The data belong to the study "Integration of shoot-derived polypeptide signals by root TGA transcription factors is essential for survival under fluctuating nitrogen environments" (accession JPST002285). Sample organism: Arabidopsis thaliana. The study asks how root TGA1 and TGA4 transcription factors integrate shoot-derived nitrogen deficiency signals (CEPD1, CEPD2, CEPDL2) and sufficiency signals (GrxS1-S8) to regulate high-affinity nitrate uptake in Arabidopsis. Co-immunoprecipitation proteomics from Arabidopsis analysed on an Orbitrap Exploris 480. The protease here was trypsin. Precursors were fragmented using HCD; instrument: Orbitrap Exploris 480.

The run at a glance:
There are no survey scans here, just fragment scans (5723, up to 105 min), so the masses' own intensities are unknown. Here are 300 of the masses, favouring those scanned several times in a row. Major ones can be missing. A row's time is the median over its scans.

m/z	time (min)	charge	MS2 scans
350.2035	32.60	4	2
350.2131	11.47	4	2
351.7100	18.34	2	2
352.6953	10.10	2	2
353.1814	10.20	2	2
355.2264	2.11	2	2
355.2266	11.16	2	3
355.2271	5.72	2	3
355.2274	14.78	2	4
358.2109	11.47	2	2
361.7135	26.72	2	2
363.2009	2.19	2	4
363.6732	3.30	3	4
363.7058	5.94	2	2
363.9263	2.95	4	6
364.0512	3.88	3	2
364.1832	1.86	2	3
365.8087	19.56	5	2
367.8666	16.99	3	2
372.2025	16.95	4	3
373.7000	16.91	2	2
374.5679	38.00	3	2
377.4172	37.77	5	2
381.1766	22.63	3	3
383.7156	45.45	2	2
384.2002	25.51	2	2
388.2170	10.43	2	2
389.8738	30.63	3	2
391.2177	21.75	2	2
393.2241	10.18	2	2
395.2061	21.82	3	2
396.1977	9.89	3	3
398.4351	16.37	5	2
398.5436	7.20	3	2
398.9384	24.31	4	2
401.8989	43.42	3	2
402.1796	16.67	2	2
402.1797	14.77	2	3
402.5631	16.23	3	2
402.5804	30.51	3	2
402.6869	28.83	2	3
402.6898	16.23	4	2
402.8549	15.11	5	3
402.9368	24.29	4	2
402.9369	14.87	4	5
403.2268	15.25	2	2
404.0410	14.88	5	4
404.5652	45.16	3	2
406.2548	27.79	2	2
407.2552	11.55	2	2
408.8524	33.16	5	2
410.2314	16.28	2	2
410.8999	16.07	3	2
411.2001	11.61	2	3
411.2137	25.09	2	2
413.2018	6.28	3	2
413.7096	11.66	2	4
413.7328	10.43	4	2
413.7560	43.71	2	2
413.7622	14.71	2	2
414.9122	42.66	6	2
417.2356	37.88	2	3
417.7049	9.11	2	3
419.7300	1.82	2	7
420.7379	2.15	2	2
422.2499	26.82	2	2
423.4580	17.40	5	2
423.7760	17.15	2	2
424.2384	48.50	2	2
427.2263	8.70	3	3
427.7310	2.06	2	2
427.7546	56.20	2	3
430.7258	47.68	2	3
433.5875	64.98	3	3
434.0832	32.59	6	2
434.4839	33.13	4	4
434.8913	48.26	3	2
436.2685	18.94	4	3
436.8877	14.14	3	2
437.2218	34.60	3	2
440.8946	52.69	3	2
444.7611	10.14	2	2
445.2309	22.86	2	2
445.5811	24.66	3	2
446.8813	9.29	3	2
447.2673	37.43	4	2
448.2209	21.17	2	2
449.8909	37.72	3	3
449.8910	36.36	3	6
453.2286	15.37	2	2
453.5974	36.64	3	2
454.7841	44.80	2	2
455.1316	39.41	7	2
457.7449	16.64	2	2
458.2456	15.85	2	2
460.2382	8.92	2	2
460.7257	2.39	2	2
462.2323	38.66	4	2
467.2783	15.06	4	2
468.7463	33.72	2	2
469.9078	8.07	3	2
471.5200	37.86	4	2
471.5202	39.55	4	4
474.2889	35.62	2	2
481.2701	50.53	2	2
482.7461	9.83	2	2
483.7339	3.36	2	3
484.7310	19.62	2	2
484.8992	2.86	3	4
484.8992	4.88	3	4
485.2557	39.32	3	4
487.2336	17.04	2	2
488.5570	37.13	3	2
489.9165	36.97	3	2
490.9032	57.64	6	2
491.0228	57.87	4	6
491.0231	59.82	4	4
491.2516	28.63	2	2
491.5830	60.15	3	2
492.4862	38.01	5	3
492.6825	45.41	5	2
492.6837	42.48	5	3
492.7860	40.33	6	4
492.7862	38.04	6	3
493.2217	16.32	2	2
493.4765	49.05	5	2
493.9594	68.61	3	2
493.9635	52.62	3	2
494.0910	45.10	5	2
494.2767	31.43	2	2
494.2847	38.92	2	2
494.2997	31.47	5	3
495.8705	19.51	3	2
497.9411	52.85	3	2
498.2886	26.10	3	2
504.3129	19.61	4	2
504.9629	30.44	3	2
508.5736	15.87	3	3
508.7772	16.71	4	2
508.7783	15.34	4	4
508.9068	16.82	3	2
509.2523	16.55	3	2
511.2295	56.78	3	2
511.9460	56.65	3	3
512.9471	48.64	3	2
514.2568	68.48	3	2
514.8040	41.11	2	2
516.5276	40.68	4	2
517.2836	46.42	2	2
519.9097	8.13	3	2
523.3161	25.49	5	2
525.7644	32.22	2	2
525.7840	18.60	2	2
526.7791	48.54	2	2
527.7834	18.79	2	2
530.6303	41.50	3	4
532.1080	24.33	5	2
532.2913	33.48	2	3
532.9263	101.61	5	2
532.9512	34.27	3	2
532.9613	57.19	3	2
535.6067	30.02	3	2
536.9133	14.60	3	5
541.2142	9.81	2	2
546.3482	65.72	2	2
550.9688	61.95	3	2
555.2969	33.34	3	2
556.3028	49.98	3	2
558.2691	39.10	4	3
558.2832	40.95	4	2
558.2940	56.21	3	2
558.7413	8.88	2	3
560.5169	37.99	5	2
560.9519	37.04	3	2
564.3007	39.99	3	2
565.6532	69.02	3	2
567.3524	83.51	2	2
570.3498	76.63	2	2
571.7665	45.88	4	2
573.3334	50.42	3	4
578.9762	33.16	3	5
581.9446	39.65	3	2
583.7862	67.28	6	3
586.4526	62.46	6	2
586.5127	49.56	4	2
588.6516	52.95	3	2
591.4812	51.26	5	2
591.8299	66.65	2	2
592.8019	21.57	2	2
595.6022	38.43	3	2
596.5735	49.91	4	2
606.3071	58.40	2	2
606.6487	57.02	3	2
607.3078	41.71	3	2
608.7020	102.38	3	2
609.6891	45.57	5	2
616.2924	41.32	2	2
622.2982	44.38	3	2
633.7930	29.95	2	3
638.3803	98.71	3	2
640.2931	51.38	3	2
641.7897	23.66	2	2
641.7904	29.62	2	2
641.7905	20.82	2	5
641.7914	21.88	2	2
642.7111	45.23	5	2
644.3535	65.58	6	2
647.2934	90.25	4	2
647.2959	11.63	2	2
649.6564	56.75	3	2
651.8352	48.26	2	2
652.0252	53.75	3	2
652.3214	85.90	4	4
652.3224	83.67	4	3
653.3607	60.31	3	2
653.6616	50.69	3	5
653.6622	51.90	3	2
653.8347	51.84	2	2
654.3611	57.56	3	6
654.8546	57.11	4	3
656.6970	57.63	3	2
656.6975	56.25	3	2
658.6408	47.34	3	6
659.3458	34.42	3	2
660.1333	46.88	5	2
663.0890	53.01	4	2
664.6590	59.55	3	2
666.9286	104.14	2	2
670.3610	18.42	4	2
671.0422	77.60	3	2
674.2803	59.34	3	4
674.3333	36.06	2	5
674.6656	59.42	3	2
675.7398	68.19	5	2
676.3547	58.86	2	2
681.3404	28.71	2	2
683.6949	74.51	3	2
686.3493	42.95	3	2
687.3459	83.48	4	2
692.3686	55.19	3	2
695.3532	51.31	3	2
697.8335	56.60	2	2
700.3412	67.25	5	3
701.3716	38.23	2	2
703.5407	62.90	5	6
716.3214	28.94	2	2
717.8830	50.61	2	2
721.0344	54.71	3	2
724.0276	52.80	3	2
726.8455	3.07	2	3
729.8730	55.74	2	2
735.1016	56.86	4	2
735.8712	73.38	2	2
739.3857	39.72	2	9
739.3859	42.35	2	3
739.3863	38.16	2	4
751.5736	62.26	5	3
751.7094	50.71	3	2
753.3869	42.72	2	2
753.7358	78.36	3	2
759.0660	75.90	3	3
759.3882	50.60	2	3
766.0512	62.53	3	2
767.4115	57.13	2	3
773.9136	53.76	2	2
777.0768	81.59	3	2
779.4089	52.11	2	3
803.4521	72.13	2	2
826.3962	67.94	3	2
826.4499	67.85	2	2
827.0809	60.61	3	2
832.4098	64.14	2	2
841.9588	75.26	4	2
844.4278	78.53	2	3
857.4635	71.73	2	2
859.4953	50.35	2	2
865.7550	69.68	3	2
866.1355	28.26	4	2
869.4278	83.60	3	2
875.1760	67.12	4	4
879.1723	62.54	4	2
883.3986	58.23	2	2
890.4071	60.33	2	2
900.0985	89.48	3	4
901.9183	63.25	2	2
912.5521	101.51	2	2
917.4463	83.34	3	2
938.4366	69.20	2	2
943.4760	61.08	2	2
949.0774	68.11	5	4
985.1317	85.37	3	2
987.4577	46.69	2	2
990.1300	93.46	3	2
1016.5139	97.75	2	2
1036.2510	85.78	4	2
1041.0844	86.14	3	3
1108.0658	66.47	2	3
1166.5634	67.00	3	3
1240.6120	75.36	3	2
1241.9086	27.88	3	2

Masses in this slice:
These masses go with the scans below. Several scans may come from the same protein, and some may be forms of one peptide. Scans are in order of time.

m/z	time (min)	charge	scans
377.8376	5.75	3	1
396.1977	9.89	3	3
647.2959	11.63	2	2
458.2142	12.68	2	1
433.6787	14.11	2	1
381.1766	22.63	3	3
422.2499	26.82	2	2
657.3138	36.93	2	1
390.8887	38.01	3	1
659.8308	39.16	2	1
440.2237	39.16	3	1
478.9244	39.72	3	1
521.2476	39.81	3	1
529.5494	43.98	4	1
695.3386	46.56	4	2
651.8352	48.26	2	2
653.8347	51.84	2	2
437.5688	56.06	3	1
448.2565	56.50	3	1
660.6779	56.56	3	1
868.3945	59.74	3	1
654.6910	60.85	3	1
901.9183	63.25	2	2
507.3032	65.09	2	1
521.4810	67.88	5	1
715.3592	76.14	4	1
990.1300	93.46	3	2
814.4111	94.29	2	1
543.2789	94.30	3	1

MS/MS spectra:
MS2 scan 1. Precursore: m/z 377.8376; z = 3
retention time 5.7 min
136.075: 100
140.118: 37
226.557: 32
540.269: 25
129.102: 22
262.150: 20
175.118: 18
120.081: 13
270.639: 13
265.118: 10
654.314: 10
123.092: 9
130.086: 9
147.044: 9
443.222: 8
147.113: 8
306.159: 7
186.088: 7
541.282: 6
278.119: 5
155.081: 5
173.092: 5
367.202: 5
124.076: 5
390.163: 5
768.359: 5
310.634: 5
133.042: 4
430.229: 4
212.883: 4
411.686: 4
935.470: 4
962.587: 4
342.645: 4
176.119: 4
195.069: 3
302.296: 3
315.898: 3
Candidate: YEANNPHMR, confident
Protein: Protein RESTRICTED TEV MOVEMENT 1 (RTM1, Q9SE37)
Matched peaks: Y immonium 136.075, y_1 175.118, int. AN 186.088, a_2 265.118, y_4^2+ 270.639, y_2 306.159, y_7-NH3^2+ 411.686, y_3 443.222, y_4 540.269, y_5 654.314, y_6 768.359

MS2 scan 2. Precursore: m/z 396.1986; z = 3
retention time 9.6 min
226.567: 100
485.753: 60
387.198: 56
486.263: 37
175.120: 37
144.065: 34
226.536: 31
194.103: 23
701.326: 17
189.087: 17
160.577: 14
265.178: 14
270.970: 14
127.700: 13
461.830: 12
Candidate: VFNDPQVDPR, fairly confident
Protein: Coatomer subunit gamma (At4g34450, Q0WW26)
Matched peaks: y_1 175.120, y_3^2+ 194.103, y_3 387.198, y_4 486.263, b_6 701.326

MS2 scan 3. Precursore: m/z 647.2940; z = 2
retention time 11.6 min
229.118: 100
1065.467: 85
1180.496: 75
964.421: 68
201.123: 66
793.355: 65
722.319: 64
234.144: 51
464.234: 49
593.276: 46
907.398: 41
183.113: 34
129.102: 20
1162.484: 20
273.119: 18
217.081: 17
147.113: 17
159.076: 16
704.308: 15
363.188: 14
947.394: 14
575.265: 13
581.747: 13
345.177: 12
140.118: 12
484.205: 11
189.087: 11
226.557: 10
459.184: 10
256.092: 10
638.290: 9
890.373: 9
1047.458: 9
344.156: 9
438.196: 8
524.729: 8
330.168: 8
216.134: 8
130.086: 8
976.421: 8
Candidate: IDTGNAEETESK, confident
Protein: Protein RESTRICTED TEV MOVEMENT 1 (RTM1, Q9SE37)
Matched peaks: y_1-H2O 129.102, y_1-NH3 130.086, y_1 147.113, int. TG 159.076, int. DT-CO 189.087, a_2 201.123, y_2-H2O 216.134, int. DT 217.081, b_2 229.118, y_2 234.144, int. TGN 273.119, b_3 330.168, int. TGNA 344.156, y_3-H2O 345.177, y_3 363.188, y_4 464.234, b_5-NH3 484.205, y_10-NH3^2+ 524.729, y_5-H2O 575.265, y_11-H2O^2+ 581.747, y_5 593.276, prec-H2O^2+ 638.290, y_6-H2O 704.308, y_6 722.319, y_7 793.355, y_8-NH3 890.373, y_8 907.398, y_9-NH3 947.394, y_9 964.421, y_10-H2O 1047.458, y_10 1065.467, y_11-H2O 1162.484, y_11 1180.496

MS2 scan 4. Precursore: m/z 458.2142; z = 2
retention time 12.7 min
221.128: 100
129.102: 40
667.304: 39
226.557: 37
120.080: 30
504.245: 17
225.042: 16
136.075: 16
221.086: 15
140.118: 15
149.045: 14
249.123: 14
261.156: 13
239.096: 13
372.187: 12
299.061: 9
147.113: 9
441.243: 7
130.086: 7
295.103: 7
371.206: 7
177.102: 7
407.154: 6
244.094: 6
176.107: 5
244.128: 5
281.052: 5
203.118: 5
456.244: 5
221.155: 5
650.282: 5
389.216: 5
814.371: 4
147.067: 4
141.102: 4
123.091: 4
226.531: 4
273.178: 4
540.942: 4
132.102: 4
Candidate: TFYDQNK, confident
Protein: Acid beta-fructofuranosidase 3, vacuolar (BFRUCT3, Q43348)
Matched peaks: F immonium 120.080, y_1-H2O 129.102, y_1-NH3 130.086, Y immonium 136.075, y_1 147.113, a_2 221.128, int. DQ 244.094, y_2-NH3 244.128, b_2 249.123, y_2 261.156, y_3-H2O 371.206, y_3-NH3 372.187, y_3 389.216, int. YDQ 407.154, y_4 504.245, y_5-NH3 650.282, y_5 667.304, y_6 814.371

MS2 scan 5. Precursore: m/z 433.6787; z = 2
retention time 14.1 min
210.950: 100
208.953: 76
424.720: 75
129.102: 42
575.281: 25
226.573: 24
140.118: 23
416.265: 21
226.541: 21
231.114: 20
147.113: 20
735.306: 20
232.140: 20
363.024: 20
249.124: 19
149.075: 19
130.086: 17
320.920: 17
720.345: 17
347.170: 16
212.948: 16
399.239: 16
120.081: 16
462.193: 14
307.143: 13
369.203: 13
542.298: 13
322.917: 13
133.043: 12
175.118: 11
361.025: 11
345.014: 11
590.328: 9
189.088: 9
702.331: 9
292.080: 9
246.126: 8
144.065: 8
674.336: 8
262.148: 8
Candidate: MC(+57.02)IDDGR, fairly confident
Protein: UDP-glucuronic acid decarboxylase 2 (UXS2, Q9LZI2) (or a close relative)
Matched peaks: C(cam) immonium 133.043, y_1 175.118, y_2 232.140, b_2 292.080, y_3 347.170, y_4 462.193, y_5 575.281, y_6 735.306

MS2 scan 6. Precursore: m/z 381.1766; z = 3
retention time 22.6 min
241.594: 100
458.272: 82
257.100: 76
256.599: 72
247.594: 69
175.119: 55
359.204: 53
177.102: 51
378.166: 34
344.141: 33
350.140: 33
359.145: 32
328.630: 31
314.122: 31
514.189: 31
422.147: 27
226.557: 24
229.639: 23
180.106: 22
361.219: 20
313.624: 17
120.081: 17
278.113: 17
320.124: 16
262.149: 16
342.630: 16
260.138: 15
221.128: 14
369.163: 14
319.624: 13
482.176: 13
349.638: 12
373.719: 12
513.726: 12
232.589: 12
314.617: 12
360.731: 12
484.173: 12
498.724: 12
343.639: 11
Candidate: SSSYSSSPSPR, tentative
Protein: Serine/arginine-rich splicing factor SR45 (SR45, Q9SEE9), if the peptide is right
Matched peaks: y_1 175.119, y_3^2+ 180.106, y_3 359.204

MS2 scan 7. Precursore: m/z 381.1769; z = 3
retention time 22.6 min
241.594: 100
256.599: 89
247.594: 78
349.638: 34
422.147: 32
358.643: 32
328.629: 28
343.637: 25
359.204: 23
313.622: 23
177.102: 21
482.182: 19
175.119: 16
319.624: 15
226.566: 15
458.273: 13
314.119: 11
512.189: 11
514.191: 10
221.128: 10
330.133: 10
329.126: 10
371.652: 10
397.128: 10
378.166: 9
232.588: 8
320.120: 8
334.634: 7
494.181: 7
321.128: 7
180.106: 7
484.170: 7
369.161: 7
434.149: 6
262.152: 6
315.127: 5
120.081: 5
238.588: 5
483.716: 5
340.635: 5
Candidate: SSSYSSSPSPR, fairly confident
Protein: Serine/arginine-rich splicing factor SR45 (SR45, Q9SEE9)
Matched peaks: y_1 175.119, y_3^2+ 180.106, y_3 359.204, b_5-H2O 494.181, b_5 512.189

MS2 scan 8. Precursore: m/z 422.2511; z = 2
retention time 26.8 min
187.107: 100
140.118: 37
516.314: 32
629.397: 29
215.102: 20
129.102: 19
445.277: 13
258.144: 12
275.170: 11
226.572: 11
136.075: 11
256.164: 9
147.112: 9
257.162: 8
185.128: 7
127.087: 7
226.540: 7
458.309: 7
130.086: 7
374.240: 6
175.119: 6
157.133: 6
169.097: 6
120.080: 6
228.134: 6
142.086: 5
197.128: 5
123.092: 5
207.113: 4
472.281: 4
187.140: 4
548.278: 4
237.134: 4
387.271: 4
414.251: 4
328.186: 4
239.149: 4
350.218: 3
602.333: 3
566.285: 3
Candidate: DVIAAVQK, confident
Protein: Nucleolin 1 (NUCL1, Q9FVQ1)
Matched peaks: y_1-H2O 129.102, y_1-NH3 130.086, y_1 147.112, int. IA-CO 157.133, int. IA 185.128, a_2 187.107, b_2 215.102, int. VQ 228.134, int. IAA 256.164, y_2-H2O 257.162, y_2-NH3 258.144, y_2 275.170, b_3 328.186, y_3 374.240, y_4 445.277, y_5 516.314, y_6 629.397

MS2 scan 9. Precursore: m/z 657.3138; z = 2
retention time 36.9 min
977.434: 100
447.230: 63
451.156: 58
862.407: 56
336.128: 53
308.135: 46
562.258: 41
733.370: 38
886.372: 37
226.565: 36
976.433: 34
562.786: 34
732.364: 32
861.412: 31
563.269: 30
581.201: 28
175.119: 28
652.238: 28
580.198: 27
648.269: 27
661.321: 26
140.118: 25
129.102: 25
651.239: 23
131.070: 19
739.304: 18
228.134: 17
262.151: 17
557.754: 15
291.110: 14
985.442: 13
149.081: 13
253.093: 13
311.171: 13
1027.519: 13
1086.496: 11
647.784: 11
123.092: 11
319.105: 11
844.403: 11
Candidate: LNTVFC(+57.02)TDTSR, confident
Protein: Acid beta-fructofuranosidase 3, vacuolar (BFRUCT3, Q43348)
Matched peaks: y_1 175.119, b_2 228.134, y_2 262.151, b_3-H2O 311.171, y_6 739.304, y_7 886.372, y_8 985.442, y_9 1086.496

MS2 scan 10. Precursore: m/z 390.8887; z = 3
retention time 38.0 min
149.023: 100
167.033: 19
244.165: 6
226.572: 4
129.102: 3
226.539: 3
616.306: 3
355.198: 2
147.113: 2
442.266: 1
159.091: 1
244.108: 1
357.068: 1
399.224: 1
Candidate: AKELLGWEPK, fairly confident
Protein: UDP-glucuronic acid decarboxylase 2 (UXS2, Q9LZI2) (or a close relative)
Matched peaks: y_1-H2O 129.102, y_1 147.113, W immonium 159.091, y_2 244.165, y_3-H2O 355.198, b_4 442.266, y_5 616.306

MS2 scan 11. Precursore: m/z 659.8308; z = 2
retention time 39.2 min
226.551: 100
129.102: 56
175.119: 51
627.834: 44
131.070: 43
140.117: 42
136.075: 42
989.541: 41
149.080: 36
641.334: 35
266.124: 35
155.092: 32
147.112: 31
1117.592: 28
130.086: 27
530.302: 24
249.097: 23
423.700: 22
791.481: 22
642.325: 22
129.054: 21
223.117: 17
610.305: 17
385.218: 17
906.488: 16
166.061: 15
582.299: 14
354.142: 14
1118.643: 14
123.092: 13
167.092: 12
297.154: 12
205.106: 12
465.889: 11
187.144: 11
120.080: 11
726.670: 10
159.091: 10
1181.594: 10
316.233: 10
Candidate: HQM(+15.99)DGYLLLGR, confident
Protein: Serine/arginine-rich SC35-like splicing factor SCL30A (SCL30A, Q9LHP2)
Matched peaks: Y immonium 136.075, y_1 175.119, b_2-NH3 249.097, b_2 266.124, y_10-H2O^2+ 582.299, prec-CH4SO^2+ 627.834, y_7 791.481, y_8 906.488, y_9-CH4SO 989.541, y_10-CH4SO 1117.592, y_10 1181.594

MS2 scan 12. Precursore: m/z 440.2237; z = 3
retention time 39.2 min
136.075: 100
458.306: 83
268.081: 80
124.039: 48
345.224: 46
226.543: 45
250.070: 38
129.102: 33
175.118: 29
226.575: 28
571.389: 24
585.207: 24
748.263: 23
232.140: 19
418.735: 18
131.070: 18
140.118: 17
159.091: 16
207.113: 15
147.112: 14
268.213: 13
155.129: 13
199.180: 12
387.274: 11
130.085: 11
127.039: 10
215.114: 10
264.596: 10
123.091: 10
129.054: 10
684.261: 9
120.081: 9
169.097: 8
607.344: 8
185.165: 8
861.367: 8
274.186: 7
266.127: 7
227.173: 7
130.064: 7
Candidate: HQM(+15.99)DGYLLLGR, confident
Protein: Serine/arginine-rich SC35-like splicing factor SCL30A (SCL30A, Q9LHP2)
Matched peaks: Y immonium 136.075, y_1 175.118, int. LL-CO 199.180, y_2-NH3 215.114, int. LL 227.173, y_2 232.140, b_4^2+ 264.596, b_2 266.127, y_3 345.224, y_4 458.306, y_5 571.389, b_5 585.207, b_6 748.263

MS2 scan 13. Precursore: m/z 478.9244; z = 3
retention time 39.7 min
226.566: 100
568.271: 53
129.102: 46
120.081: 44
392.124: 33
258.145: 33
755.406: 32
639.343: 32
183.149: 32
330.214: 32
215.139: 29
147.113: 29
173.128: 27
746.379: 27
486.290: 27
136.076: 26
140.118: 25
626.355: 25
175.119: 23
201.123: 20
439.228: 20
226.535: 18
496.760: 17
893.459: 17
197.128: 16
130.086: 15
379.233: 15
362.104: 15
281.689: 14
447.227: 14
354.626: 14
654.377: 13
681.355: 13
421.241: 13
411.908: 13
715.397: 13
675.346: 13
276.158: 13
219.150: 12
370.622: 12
Candidate: ELTVVFAEENRK, fairly confident
Protein: Serine/arginine-rich SC35-like splicing factor SCL30A (SCL30A, Q9LHP2) (or a close relative)
Matched peaks: F immonium 120.081, y_1-H2O 129.102, y_1-NH3 130.086, y_1 147.113, a_2 215.139, y_7^2+ 447.227, y_8^2+ 496.760, y_5 675.346, y_6 746.379, y_7 893.459

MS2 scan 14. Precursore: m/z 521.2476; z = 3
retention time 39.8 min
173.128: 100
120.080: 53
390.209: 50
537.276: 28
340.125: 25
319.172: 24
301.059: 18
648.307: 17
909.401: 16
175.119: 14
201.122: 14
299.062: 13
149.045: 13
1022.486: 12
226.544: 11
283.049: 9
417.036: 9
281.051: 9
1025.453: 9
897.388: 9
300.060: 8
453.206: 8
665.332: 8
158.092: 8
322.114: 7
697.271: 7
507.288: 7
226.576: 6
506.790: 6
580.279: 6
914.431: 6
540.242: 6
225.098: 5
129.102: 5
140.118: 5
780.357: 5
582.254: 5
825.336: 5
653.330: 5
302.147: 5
Candidate: SLDSHIEDQFASGR, confident
Protein: Small ribosomal subunit protein eS8z (RPS8A, Q93VG5)
Matched peaks: F immonium 120.080, y_1-NH3 158.092, a_2 173.128, y_1 175.119, b_2 201.122, int. SH 225.098, y_3-NH3 302.147, y_3 319.172, int. DSH-H2O 322.114, int. DSH 340.125, y_4 390.209, int. LDSH 453.206, y_5 537.276, b_5 540.242, y_10^2+ 580.279, y_6-NH3 648.307, b_6 653.330, y_6 665.332, y_7 780.357, b_8 897.388, y_8 909.401, y_9 1022.486, b_9 1025.453

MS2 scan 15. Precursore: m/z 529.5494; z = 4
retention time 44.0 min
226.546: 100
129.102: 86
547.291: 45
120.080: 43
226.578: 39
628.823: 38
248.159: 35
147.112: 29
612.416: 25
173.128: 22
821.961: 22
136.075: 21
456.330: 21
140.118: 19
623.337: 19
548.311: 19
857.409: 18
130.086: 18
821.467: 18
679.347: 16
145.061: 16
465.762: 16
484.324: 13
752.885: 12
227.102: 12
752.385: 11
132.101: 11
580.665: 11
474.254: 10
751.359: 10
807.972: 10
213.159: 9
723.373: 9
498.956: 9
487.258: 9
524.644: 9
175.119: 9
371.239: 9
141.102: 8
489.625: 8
Candidate: RITIKPQTDRWVFPETK, fairly confident
Protein: Adenosylhomocysteinase 1 (SAHH1, O23255)
Matched peaks: F immonium 120.080, y_1-H2O 129.102, y_1-NH3 130.086, y_1 147.112, y_2 248.159, b_3 371.239, a_4 456.330, y_4 474.254, b_4 484.324, b_12^3+ 498.956, b_5 612.416, b_15^3+ 623.337, y_12^2+ 752.385, y_12^2+ 13C 752.885, b_13^2+ 821.467, b_13^2+ 13C 821.961

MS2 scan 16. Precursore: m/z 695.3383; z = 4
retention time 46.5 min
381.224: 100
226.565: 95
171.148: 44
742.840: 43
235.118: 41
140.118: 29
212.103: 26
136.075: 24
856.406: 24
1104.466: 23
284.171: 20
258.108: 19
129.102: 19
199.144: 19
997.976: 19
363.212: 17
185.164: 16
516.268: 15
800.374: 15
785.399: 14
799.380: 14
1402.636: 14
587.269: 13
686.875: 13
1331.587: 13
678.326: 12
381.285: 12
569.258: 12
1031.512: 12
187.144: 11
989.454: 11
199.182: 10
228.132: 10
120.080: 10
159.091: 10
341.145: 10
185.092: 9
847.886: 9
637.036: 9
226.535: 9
Candidate: VVQETIDPNANIEFRPNTEDDPHK, fairly confident
Protein: UDP-glucuronic acid decarboxylase 2 (UXS2, Q9LZI2)
Matched peaks: F immonium 120.080, y_1-H2O 129.102, a_2 171.148, b_2 199.144, y_2 284.171, y_3-H2O 363.212, y_3 381.224, y_11^2+ 678.326, y_12^2+ 742.840, b_7 785.399, y_13^2+ 799.380, y_14-NH3^2+ 847.886, y_14^2+ 856.406

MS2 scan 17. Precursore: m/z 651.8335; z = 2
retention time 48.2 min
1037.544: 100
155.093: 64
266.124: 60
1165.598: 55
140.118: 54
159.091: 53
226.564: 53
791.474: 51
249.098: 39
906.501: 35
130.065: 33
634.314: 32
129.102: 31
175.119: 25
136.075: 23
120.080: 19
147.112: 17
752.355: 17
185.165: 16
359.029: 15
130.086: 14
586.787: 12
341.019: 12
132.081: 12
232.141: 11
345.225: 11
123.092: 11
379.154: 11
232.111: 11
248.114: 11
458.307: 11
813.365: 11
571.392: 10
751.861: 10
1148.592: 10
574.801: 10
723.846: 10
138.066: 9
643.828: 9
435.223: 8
Compared with scan 11, the neutral mass is about 15.99 Da lighter. Shared peaks include scan 11's b_2, y_1, y_7 and y_8. Shifted by that mass: that scan's y_10 to 1165.598.
Candidate: HQMDGYLLLGR, confident
Protein: Serine/arginine-rich SC35-like splicing factor SCL30A (SCL30A, Q9LHP2)
Matched peaks: Y immonium 136.075, y_1 175.119, y_2 232.141, b_2-H2O 248.114, b_2-NH3 249.098, b_2 266.124, y_3 345.225, b_3-H2O 379.154, y_4 458.307, y_5 571.392, y_7 791.474, y_8 906.501, y_9 1037.544, y_10-NH3 1148.592, y_10 1165.598

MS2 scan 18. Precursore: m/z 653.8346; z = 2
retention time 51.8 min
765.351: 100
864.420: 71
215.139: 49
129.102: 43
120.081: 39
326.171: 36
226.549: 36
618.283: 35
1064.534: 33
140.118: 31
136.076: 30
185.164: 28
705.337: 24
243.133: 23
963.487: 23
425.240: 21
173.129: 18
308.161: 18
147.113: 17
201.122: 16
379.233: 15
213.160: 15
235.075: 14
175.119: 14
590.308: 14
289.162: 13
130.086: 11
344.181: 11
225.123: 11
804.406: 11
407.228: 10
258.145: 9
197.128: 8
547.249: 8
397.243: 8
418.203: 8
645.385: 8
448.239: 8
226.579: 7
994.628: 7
Relative to scan 13, this peptide measures about 128.10 Da lighter. Shifted by that mass: scan 13's y_5 to 547.249 (y_4 here), y_6 to 618.283 (y_5 here), y_7 to 765.351 (y_6 here).
Candidate: ELTVVFAEENR, confident
Protein: Serine/arginine-rich SC35-like splicing factor SCL30A (SCL30A, Q9LHP2) (or a close relative)
Matched peaks: F immonium 120.081, int. TV-CO 173.129, y_1 175.119, int. TV 201.122, a_2 215.139, b_2-H2O 225.123, b_2 243.133, y_2 289.162, b_3-H2O 326.171, b_3 344.181, y_3 418.203, b_4-H2O 425.240, y_4 547.249, y_5 618.283, y_6 765.351, y_7 864.420, y_8 963.487, y_9 1064.534

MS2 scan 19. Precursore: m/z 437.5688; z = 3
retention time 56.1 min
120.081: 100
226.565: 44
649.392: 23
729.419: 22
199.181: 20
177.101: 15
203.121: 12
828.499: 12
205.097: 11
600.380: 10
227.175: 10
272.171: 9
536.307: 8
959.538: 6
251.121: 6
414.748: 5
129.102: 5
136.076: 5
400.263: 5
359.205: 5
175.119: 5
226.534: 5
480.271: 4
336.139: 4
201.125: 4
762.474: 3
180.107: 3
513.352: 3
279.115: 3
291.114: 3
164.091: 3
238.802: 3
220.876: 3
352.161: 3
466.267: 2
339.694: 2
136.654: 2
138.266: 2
Candidate: FGFMVESLKPR, confident
Protein: Coatomer subunit gamma (At4g34450, Q0WW26)
Matched peaks: F immonium 120.081, y_1 175.119, a_2 177.101, int. SL 201.125, b_2 205.097, int. FM-CO 251.121, y_2 272.171, int. FM 279.115, int. GFM 336.139, b_3 352.161, y_3 400.263, y_7^2+ 414.748, y_8^2+ 480.271, y_4 513.352, y_5 600.380, y_6 729.419, y_7 828.499, y_8 959.538

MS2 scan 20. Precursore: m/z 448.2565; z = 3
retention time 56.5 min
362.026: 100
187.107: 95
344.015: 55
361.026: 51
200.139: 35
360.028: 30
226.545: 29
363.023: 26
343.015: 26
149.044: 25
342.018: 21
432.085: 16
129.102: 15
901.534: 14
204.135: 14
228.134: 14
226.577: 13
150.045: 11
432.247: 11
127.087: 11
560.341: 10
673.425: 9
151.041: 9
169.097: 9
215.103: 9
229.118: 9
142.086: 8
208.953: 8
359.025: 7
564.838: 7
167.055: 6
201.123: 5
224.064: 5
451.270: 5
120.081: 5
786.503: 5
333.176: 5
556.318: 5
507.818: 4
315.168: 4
Candidate: DVNLDLIKVEGK, confident
Protein: T-complex protein 1 subunit epsilon (CCT5, O04450)
Matched peaks: y_1-H2O 129.102, a_2 187.107, y_2 204.135, b_2 215.103, y_3-H2O 315.168, y_3 333.176, y_4 432.247, y_8^2+ 451.270, y_9^2+ 507.818, y_10-NH3^2+ 556.318, y_5 560.341, y_10^2+ 564.838, y_6 673.425, y_7 786.503, y_8 901.534

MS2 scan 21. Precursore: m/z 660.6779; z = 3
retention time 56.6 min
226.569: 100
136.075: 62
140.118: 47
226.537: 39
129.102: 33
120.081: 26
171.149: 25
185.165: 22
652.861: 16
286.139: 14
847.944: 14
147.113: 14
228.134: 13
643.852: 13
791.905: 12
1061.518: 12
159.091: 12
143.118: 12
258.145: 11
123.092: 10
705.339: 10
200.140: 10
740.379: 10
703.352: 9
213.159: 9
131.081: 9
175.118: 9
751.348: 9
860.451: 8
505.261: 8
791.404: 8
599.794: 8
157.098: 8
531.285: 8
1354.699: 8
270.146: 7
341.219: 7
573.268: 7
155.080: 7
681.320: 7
Candidate: ADVLNIVGHNSSLEEQVR, fairly confident
Protein: Trans-Golgi network-localized SYP41-interacting protein 1 (TNO1, F4I9A2)
Matched peaks: y_1 175.118, a_3 258.145, b_3 286.139, y_4 531.285, y_10^2+ 599.794, y_14^2+ 791.404, y_14^2+ 13C 791.905, y_15^2+ 847.944, y_7 860.451, y_9 1061.518

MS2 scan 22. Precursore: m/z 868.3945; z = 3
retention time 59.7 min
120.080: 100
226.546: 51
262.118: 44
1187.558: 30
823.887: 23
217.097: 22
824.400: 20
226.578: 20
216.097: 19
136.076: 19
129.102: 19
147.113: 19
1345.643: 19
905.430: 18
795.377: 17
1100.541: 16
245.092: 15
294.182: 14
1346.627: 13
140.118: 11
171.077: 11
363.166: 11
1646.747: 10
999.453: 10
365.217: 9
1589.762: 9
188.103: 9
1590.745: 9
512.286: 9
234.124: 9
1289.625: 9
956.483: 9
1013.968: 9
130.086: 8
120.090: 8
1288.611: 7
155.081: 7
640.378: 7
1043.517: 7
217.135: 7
Candidate: FNTNTSEYGPFGTSGSSNDKFAFK, confident
Protein: Protein RESTRICTED TEV MOVEMENT 1 (RTM1, Q9SE37)
Matched peaks: F immonium 120.080, y_1-H2O 129.102, y_1-NH3 130.086, Y immonium 136.076, y_1 147.113, int. GP 155.081, int. NT-CO 188.103, int. NT 216.097, a_2 234.124, b_2-NH3 245.092, b_2 262.118, y_2 294.182, b_3 363.166, y_3 365.217, y_4 512.286, y_5 640.378, y_15^2+ 795.377, y_16^2+ 823.887, y_17^2+ 905.430, y_8 956.483, y_9 1043.517, y_10 1100.541, y_11 1187.558, y_12 1288.611, y_12 13C 1289.625, y_13 1345.643, y_15 1589.762

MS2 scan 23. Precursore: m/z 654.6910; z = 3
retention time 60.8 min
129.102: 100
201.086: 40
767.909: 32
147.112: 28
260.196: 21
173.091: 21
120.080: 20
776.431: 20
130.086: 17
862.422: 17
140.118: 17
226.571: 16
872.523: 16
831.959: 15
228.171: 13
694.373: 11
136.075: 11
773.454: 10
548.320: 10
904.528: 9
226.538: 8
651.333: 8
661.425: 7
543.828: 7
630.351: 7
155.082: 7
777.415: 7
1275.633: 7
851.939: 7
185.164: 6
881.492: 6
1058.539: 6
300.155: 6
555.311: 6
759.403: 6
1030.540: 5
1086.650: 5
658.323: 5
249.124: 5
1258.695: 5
Candidate: RPFEQFGPVKDIYLPR, fairly confident
Protein: Serine/arginine-rich SC35-like splicing factor SCL30A (SCL30A, Q9LHP2)
Matched peaks: F immonium 120.080, Y immonium 136.075, y_4 548.320, b_11^2+ 651.333, b_5 658.323, y_6-NH3 759.403, y_6 776.431, b_7 862.422, y_7 904.528, b_9 1058.539

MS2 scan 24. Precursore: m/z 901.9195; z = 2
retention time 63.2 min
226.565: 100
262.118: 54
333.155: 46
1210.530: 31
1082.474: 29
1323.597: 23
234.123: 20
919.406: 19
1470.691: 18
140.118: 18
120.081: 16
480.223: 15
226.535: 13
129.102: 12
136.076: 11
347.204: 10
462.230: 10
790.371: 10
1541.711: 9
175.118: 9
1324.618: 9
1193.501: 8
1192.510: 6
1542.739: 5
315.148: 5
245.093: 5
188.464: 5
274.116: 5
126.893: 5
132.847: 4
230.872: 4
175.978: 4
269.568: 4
Candidate: NFAFIQYEAQEDATR, confident
Protein: Serine/arginine-rich splicing factor RS41 (RS41, P92966) (or a close relative)
Matched peaks: F immonium 120.081, Y immonium 136.076, y_1 175.118, a_2 234.123, b_2-NH3 245.093, b_2 262.118, b_3-H2O 315.148, b_3 333.155, y_3 347.204, y_4 462.230, b_4 480.223, y_7 790.371, y_8 919.406, y_9 1082.474, y_10-H2O 1192.510, y_10-NH3 1193.501, y_10 1210.530, y_11 1323.597, y_12 1470.691, y_13 1541.711

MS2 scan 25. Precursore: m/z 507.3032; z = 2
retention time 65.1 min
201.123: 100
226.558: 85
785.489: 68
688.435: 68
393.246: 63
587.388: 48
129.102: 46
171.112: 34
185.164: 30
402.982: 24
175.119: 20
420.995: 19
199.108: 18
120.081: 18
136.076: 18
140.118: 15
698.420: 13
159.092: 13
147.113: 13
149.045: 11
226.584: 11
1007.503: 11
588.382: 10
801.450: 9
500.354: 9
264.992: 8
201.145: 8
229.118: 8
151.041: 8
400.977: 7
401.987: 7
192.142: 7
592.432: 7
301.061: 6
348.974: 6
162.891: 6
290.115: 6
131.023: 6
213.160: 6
Candidate: DLPTSLLVR, confident
Protein: Serine/arginine-rich SC35-like splicing factor SCL30A (SCL30A, Q9LHP2) (or a close relative)
Matched peaks: int. PT-CO 171.112, y_1 175.119, int. LV-CO 185.164, int. PT 199.108, a_2 201.123, int. LV 213.160, b_2 229.118, y_7^2+ 393.246, y_4 500.354, y_5 587.388, y_6 688.435, y_7 785.489

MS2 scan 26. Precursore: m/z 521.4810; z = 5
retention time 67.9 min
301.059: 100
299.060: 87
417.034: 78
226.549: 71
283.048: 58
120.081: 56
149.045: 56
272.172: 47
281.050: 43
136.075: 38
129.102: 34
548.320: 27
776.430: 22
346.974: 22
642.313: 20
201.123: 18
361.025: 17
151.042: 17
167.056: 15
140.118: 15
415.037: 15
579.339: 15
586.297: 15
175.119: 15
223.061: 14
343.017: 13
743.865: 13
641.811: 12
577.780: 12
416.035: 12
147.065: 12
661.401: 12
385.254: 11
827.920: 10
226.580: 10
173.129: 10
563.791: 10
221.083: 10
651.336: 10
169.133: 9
Candidate: QEDLRRPFEQFGPVKDIYLPR, fairly confident
Protein: Serine/arginine-rich SC35-like splicing factor SCL30A (SCL30A, Q9LHP2)
Matched peaks: F immonium 120.081, Y immonium 136.075, y_1 175.119, y_2 272.172, y_3 385.254, y_4 548.320, b_9-NH3^2+ 577.780, y_10^2+ 579.339, b_9^2+ 586.297, b_10-NH3^2+ 641.811, y_5 661.401, y_6 776.430

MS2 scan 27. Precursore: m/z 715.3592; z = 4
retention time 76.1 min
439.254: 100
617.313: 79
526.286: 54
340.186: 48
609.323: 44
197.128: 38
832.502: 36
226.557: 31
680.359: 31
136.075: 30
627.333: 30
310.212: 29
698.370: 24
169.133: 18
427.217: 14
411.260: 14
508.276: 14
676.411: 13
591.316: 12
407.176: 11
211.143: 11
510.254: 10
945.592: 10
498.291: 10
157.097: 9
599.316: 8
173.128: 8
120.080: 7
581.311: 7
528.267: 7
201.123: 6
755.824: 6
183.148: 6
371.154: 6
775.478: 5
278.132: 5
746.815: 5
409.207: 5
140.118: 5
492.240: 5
Candidate: SPQFGGFHGTYDASGLQYIGVYLRPK, tentative
Protein: Protein RESTRICTED TEV MOVEMENT 1 (RTM1, Q9SE37), if the peptide is right
Matched peaks: F immonium 120.080, Y immonium 136.075, a_2 157.097, y_5 676.411, b_15-NH3^2+ 746.815, y_6 775.478, y_7 832.502, y_8 945.592

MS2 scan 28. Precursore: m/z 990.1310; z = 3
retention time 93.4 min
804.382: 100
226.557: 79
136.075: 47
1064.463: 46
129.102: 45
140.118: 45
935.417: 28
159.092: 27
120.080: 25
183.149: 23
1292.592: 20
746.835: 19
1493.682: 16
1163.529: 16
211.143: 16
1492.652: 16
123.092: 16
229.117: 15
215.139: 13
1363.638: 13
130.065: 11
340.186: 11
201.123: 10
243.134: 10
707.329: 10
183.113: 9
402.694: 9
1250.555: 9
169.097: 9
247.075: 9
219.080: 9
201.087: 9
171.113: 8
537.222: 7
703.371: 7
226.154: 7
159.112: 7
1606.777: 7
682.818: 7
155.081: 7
Candidate: DMSQADFGRLELELAEVEMPGLMAC(+57.02)R, fairly confident
Protein: Adenosylhomocysteinase 1 (SAHH1, O23255)
Matched peaks: F immonium 120.080, int. PG 155.081, int. GL 171.113, int. AE 201.087, int. EV-CO 201.123, int. LE-CO 215.139, a_2 219.080, int. EV 229.117, int. LE 243.134, b_2 247.075, y_7^2+ 402.694, y_4 537.222, y_6 707.329, b_13^2+ 746.835, y_7 804.382, y_8 935.417, y_9 1064.463, y_10 1163.529, b_11 1250.555, y_11 1292.592, b_12 1363.638, b_13 1492.652

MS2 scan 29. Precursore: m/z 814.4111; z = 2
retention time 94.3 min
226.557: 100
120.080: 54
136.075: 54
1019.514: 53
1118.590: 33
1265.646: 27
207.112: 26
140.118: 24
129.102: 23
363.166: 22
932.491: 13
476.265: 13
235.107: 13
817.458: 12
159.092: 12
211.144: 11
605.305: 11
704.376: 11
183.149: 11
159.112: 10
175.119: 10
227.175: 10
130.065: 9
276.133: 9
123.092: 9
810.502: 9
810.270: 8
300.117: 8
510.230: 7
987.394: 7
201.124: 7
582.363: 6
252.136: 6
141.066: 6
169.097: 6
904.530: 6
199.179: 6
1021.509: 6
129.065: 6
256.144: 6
Candidate: SFQFVSDLVEGLMR, confident
Protein: UDP-glucuronic acid decarboxylase 2 (UXS2, Q9LZI2) (or a close relative)
Matched peaks: F immonium 120.080, y_1 175.119, a_2 207.112, b_2 235.107, int. FQ 276.133, b_3 363.166, y_4 476.265, b_4 510.230, y_5 605.305, y_6 704.376, y_7 817.458, y_8 932.491, y_9 1019.514, y_10 1118.590, y_11 1265.646

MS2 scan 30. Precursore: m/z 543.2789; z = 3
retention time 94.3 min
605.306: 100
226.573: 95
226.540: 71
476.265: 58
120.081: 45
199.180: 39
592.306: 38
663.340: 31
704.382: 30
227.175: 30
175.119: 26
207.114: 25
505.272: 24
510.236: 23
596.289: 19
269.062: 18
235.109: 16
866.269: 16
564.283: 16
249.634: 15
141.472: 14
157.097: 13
The same neutral mass as scan 29, at another charge and at about the same time. The peaks in common include scan 29's b_2, b_4, y_1, y_4, y_5 and y_6.
Candidate: SFQFVSDLVEGLMR, fairly confident
Protein: UDP-glucuronic acid decarboxylase 2 (UXS2, Q9LZI2) (or a close relative)
Matched peaks: F immonium 120.081, y_1 175.119, a_2 207.114, b_2 235.109, y_4 476.265, b_4 510.236, y_5 605.306, y_6 704.382

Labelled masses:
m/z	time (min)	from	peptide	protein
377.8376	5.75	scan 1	YEANNPHMR	RTM1
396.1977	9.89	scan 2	VFNDPQVDPR	At4g34450
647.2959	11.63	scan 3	IDTGNAEETESK	RTM1
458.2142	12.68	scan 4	TFYDQNK	BFRUCT3
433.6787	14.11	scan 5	MC(+57.02)IDDGR	UXS2 (or a close relative)
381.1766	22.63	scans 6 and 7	SSSYSSSPSPR	SR45
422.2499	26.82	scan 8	DVIAAVQK	NUCL1
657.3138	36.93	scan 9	LNTVFC(+57.02)TDTSR	BFRUCT3
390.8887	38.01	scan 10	AKELLGWEPK	UXS2 (or a close relative)
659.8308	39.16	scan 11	HQM(+15.99)DGYLLLGR	SCL30A
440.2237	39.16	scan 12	HQM(+15.99)DGYLLLGR	SCL30A
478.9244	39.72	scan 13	ELTVVFAEENRK	SCL30A (or a close relative)
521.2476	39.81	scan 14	SLDSHIEDQFASGR	RPS8A
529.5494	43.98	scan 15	RITIKPQTDRWVFPETK	SAHH1
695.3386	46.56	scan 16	VVQETIDPNANIEFRPNTEDDPHK	UXS2
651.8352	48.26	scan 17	HQMDGYLLLGR	SCL30A
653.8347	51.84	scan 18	ELTVVFAEENR	SCL30A (or a close relative)
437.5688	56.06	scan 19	FGFMVESLKPR	At4g34450
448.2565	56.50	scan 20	DVNLDLIKVEGK	CCT5
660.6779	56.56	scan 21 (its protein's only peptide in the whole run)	ADVLNIVGHNSSLEEQVR	TNO1 (rests on one peptide)
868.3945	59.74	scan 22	FNTNTSEYGPFGTSGSSNDKFAFK	RTM1
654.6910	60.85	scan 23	RPFEQFGPVKDIYLPR	SCL30A
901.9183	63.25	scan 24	NFAFIQYEAQEDATR	RS41 (or a close relative)
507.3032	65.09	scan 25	DLPTSLLVR	SCL30A (or a close relative)
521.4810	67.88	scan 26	QEDLRRPFEQFGPVKDIYLPR	SCL30A
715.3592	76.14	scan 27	SPQFGGFHGTYDASGLQYIGVYLRPK (uncertain)	RTM1, if the peptide is right
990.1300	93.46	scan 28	DMSQADFGRLELELAEVEMPGLMAC(+57.02)R	SAHH1
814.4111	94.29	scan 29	SFQFVSDLVEGLMR	UXS2 (or a close relative)
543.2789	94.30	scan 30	SFQFVSDLVEGLMR	UXS2 (or a close relative)

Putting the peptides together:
- Scans 1, 3 and 22: 3 peptides of Protein RESTRICTED TEV MOVEMENT 1 (RTM1, Q9SE37). These scans cover residues 89-97, 101-124 and 159-170 of its 174 residues. Scan 27 may belong here too.
- Scans 2 and 19: 2 peptides of Coatomer subunit gamma (At4g34450, Q0WW26). These scans cover residues 35-44 and 503-513 of its 886 residues.
- Scans 4 and 9: 2 peptides of Acid beta-fructofuranosidase 3, vacuolar (BFRUCT3, Q43348). These scans cover residues 377-383 and 537-547 of its 648 residues.
- Scans 5, 10, 16, 29 and 30: 4 peptides of UDP-glucuronic acid decarboxylase 2 (UXS2, Q9LZI2). These scans cover residues 296-302, 328-341, 367-390 and 398-407 of its 445 residues. 3 of the peptides could also come from a close relative.
- Scans 11, 12, 13, 17, 18, 23, 25 and 26: 6 peptides of Serine/arginine-rich SC35-like splicing factor SCL30A (SCL30A, Q9LHP2). These scans cover residues 34-42, 50-70 and 96-118 of its 262 residues. 3 of the peptides could also come from a close relative.
- Scans 15 and 28: 2 peptides of Adenosylhomocysteinase 1 (SAHH1, O23255). These scans cover residues 18-43 and 368-384 of its 485 residues.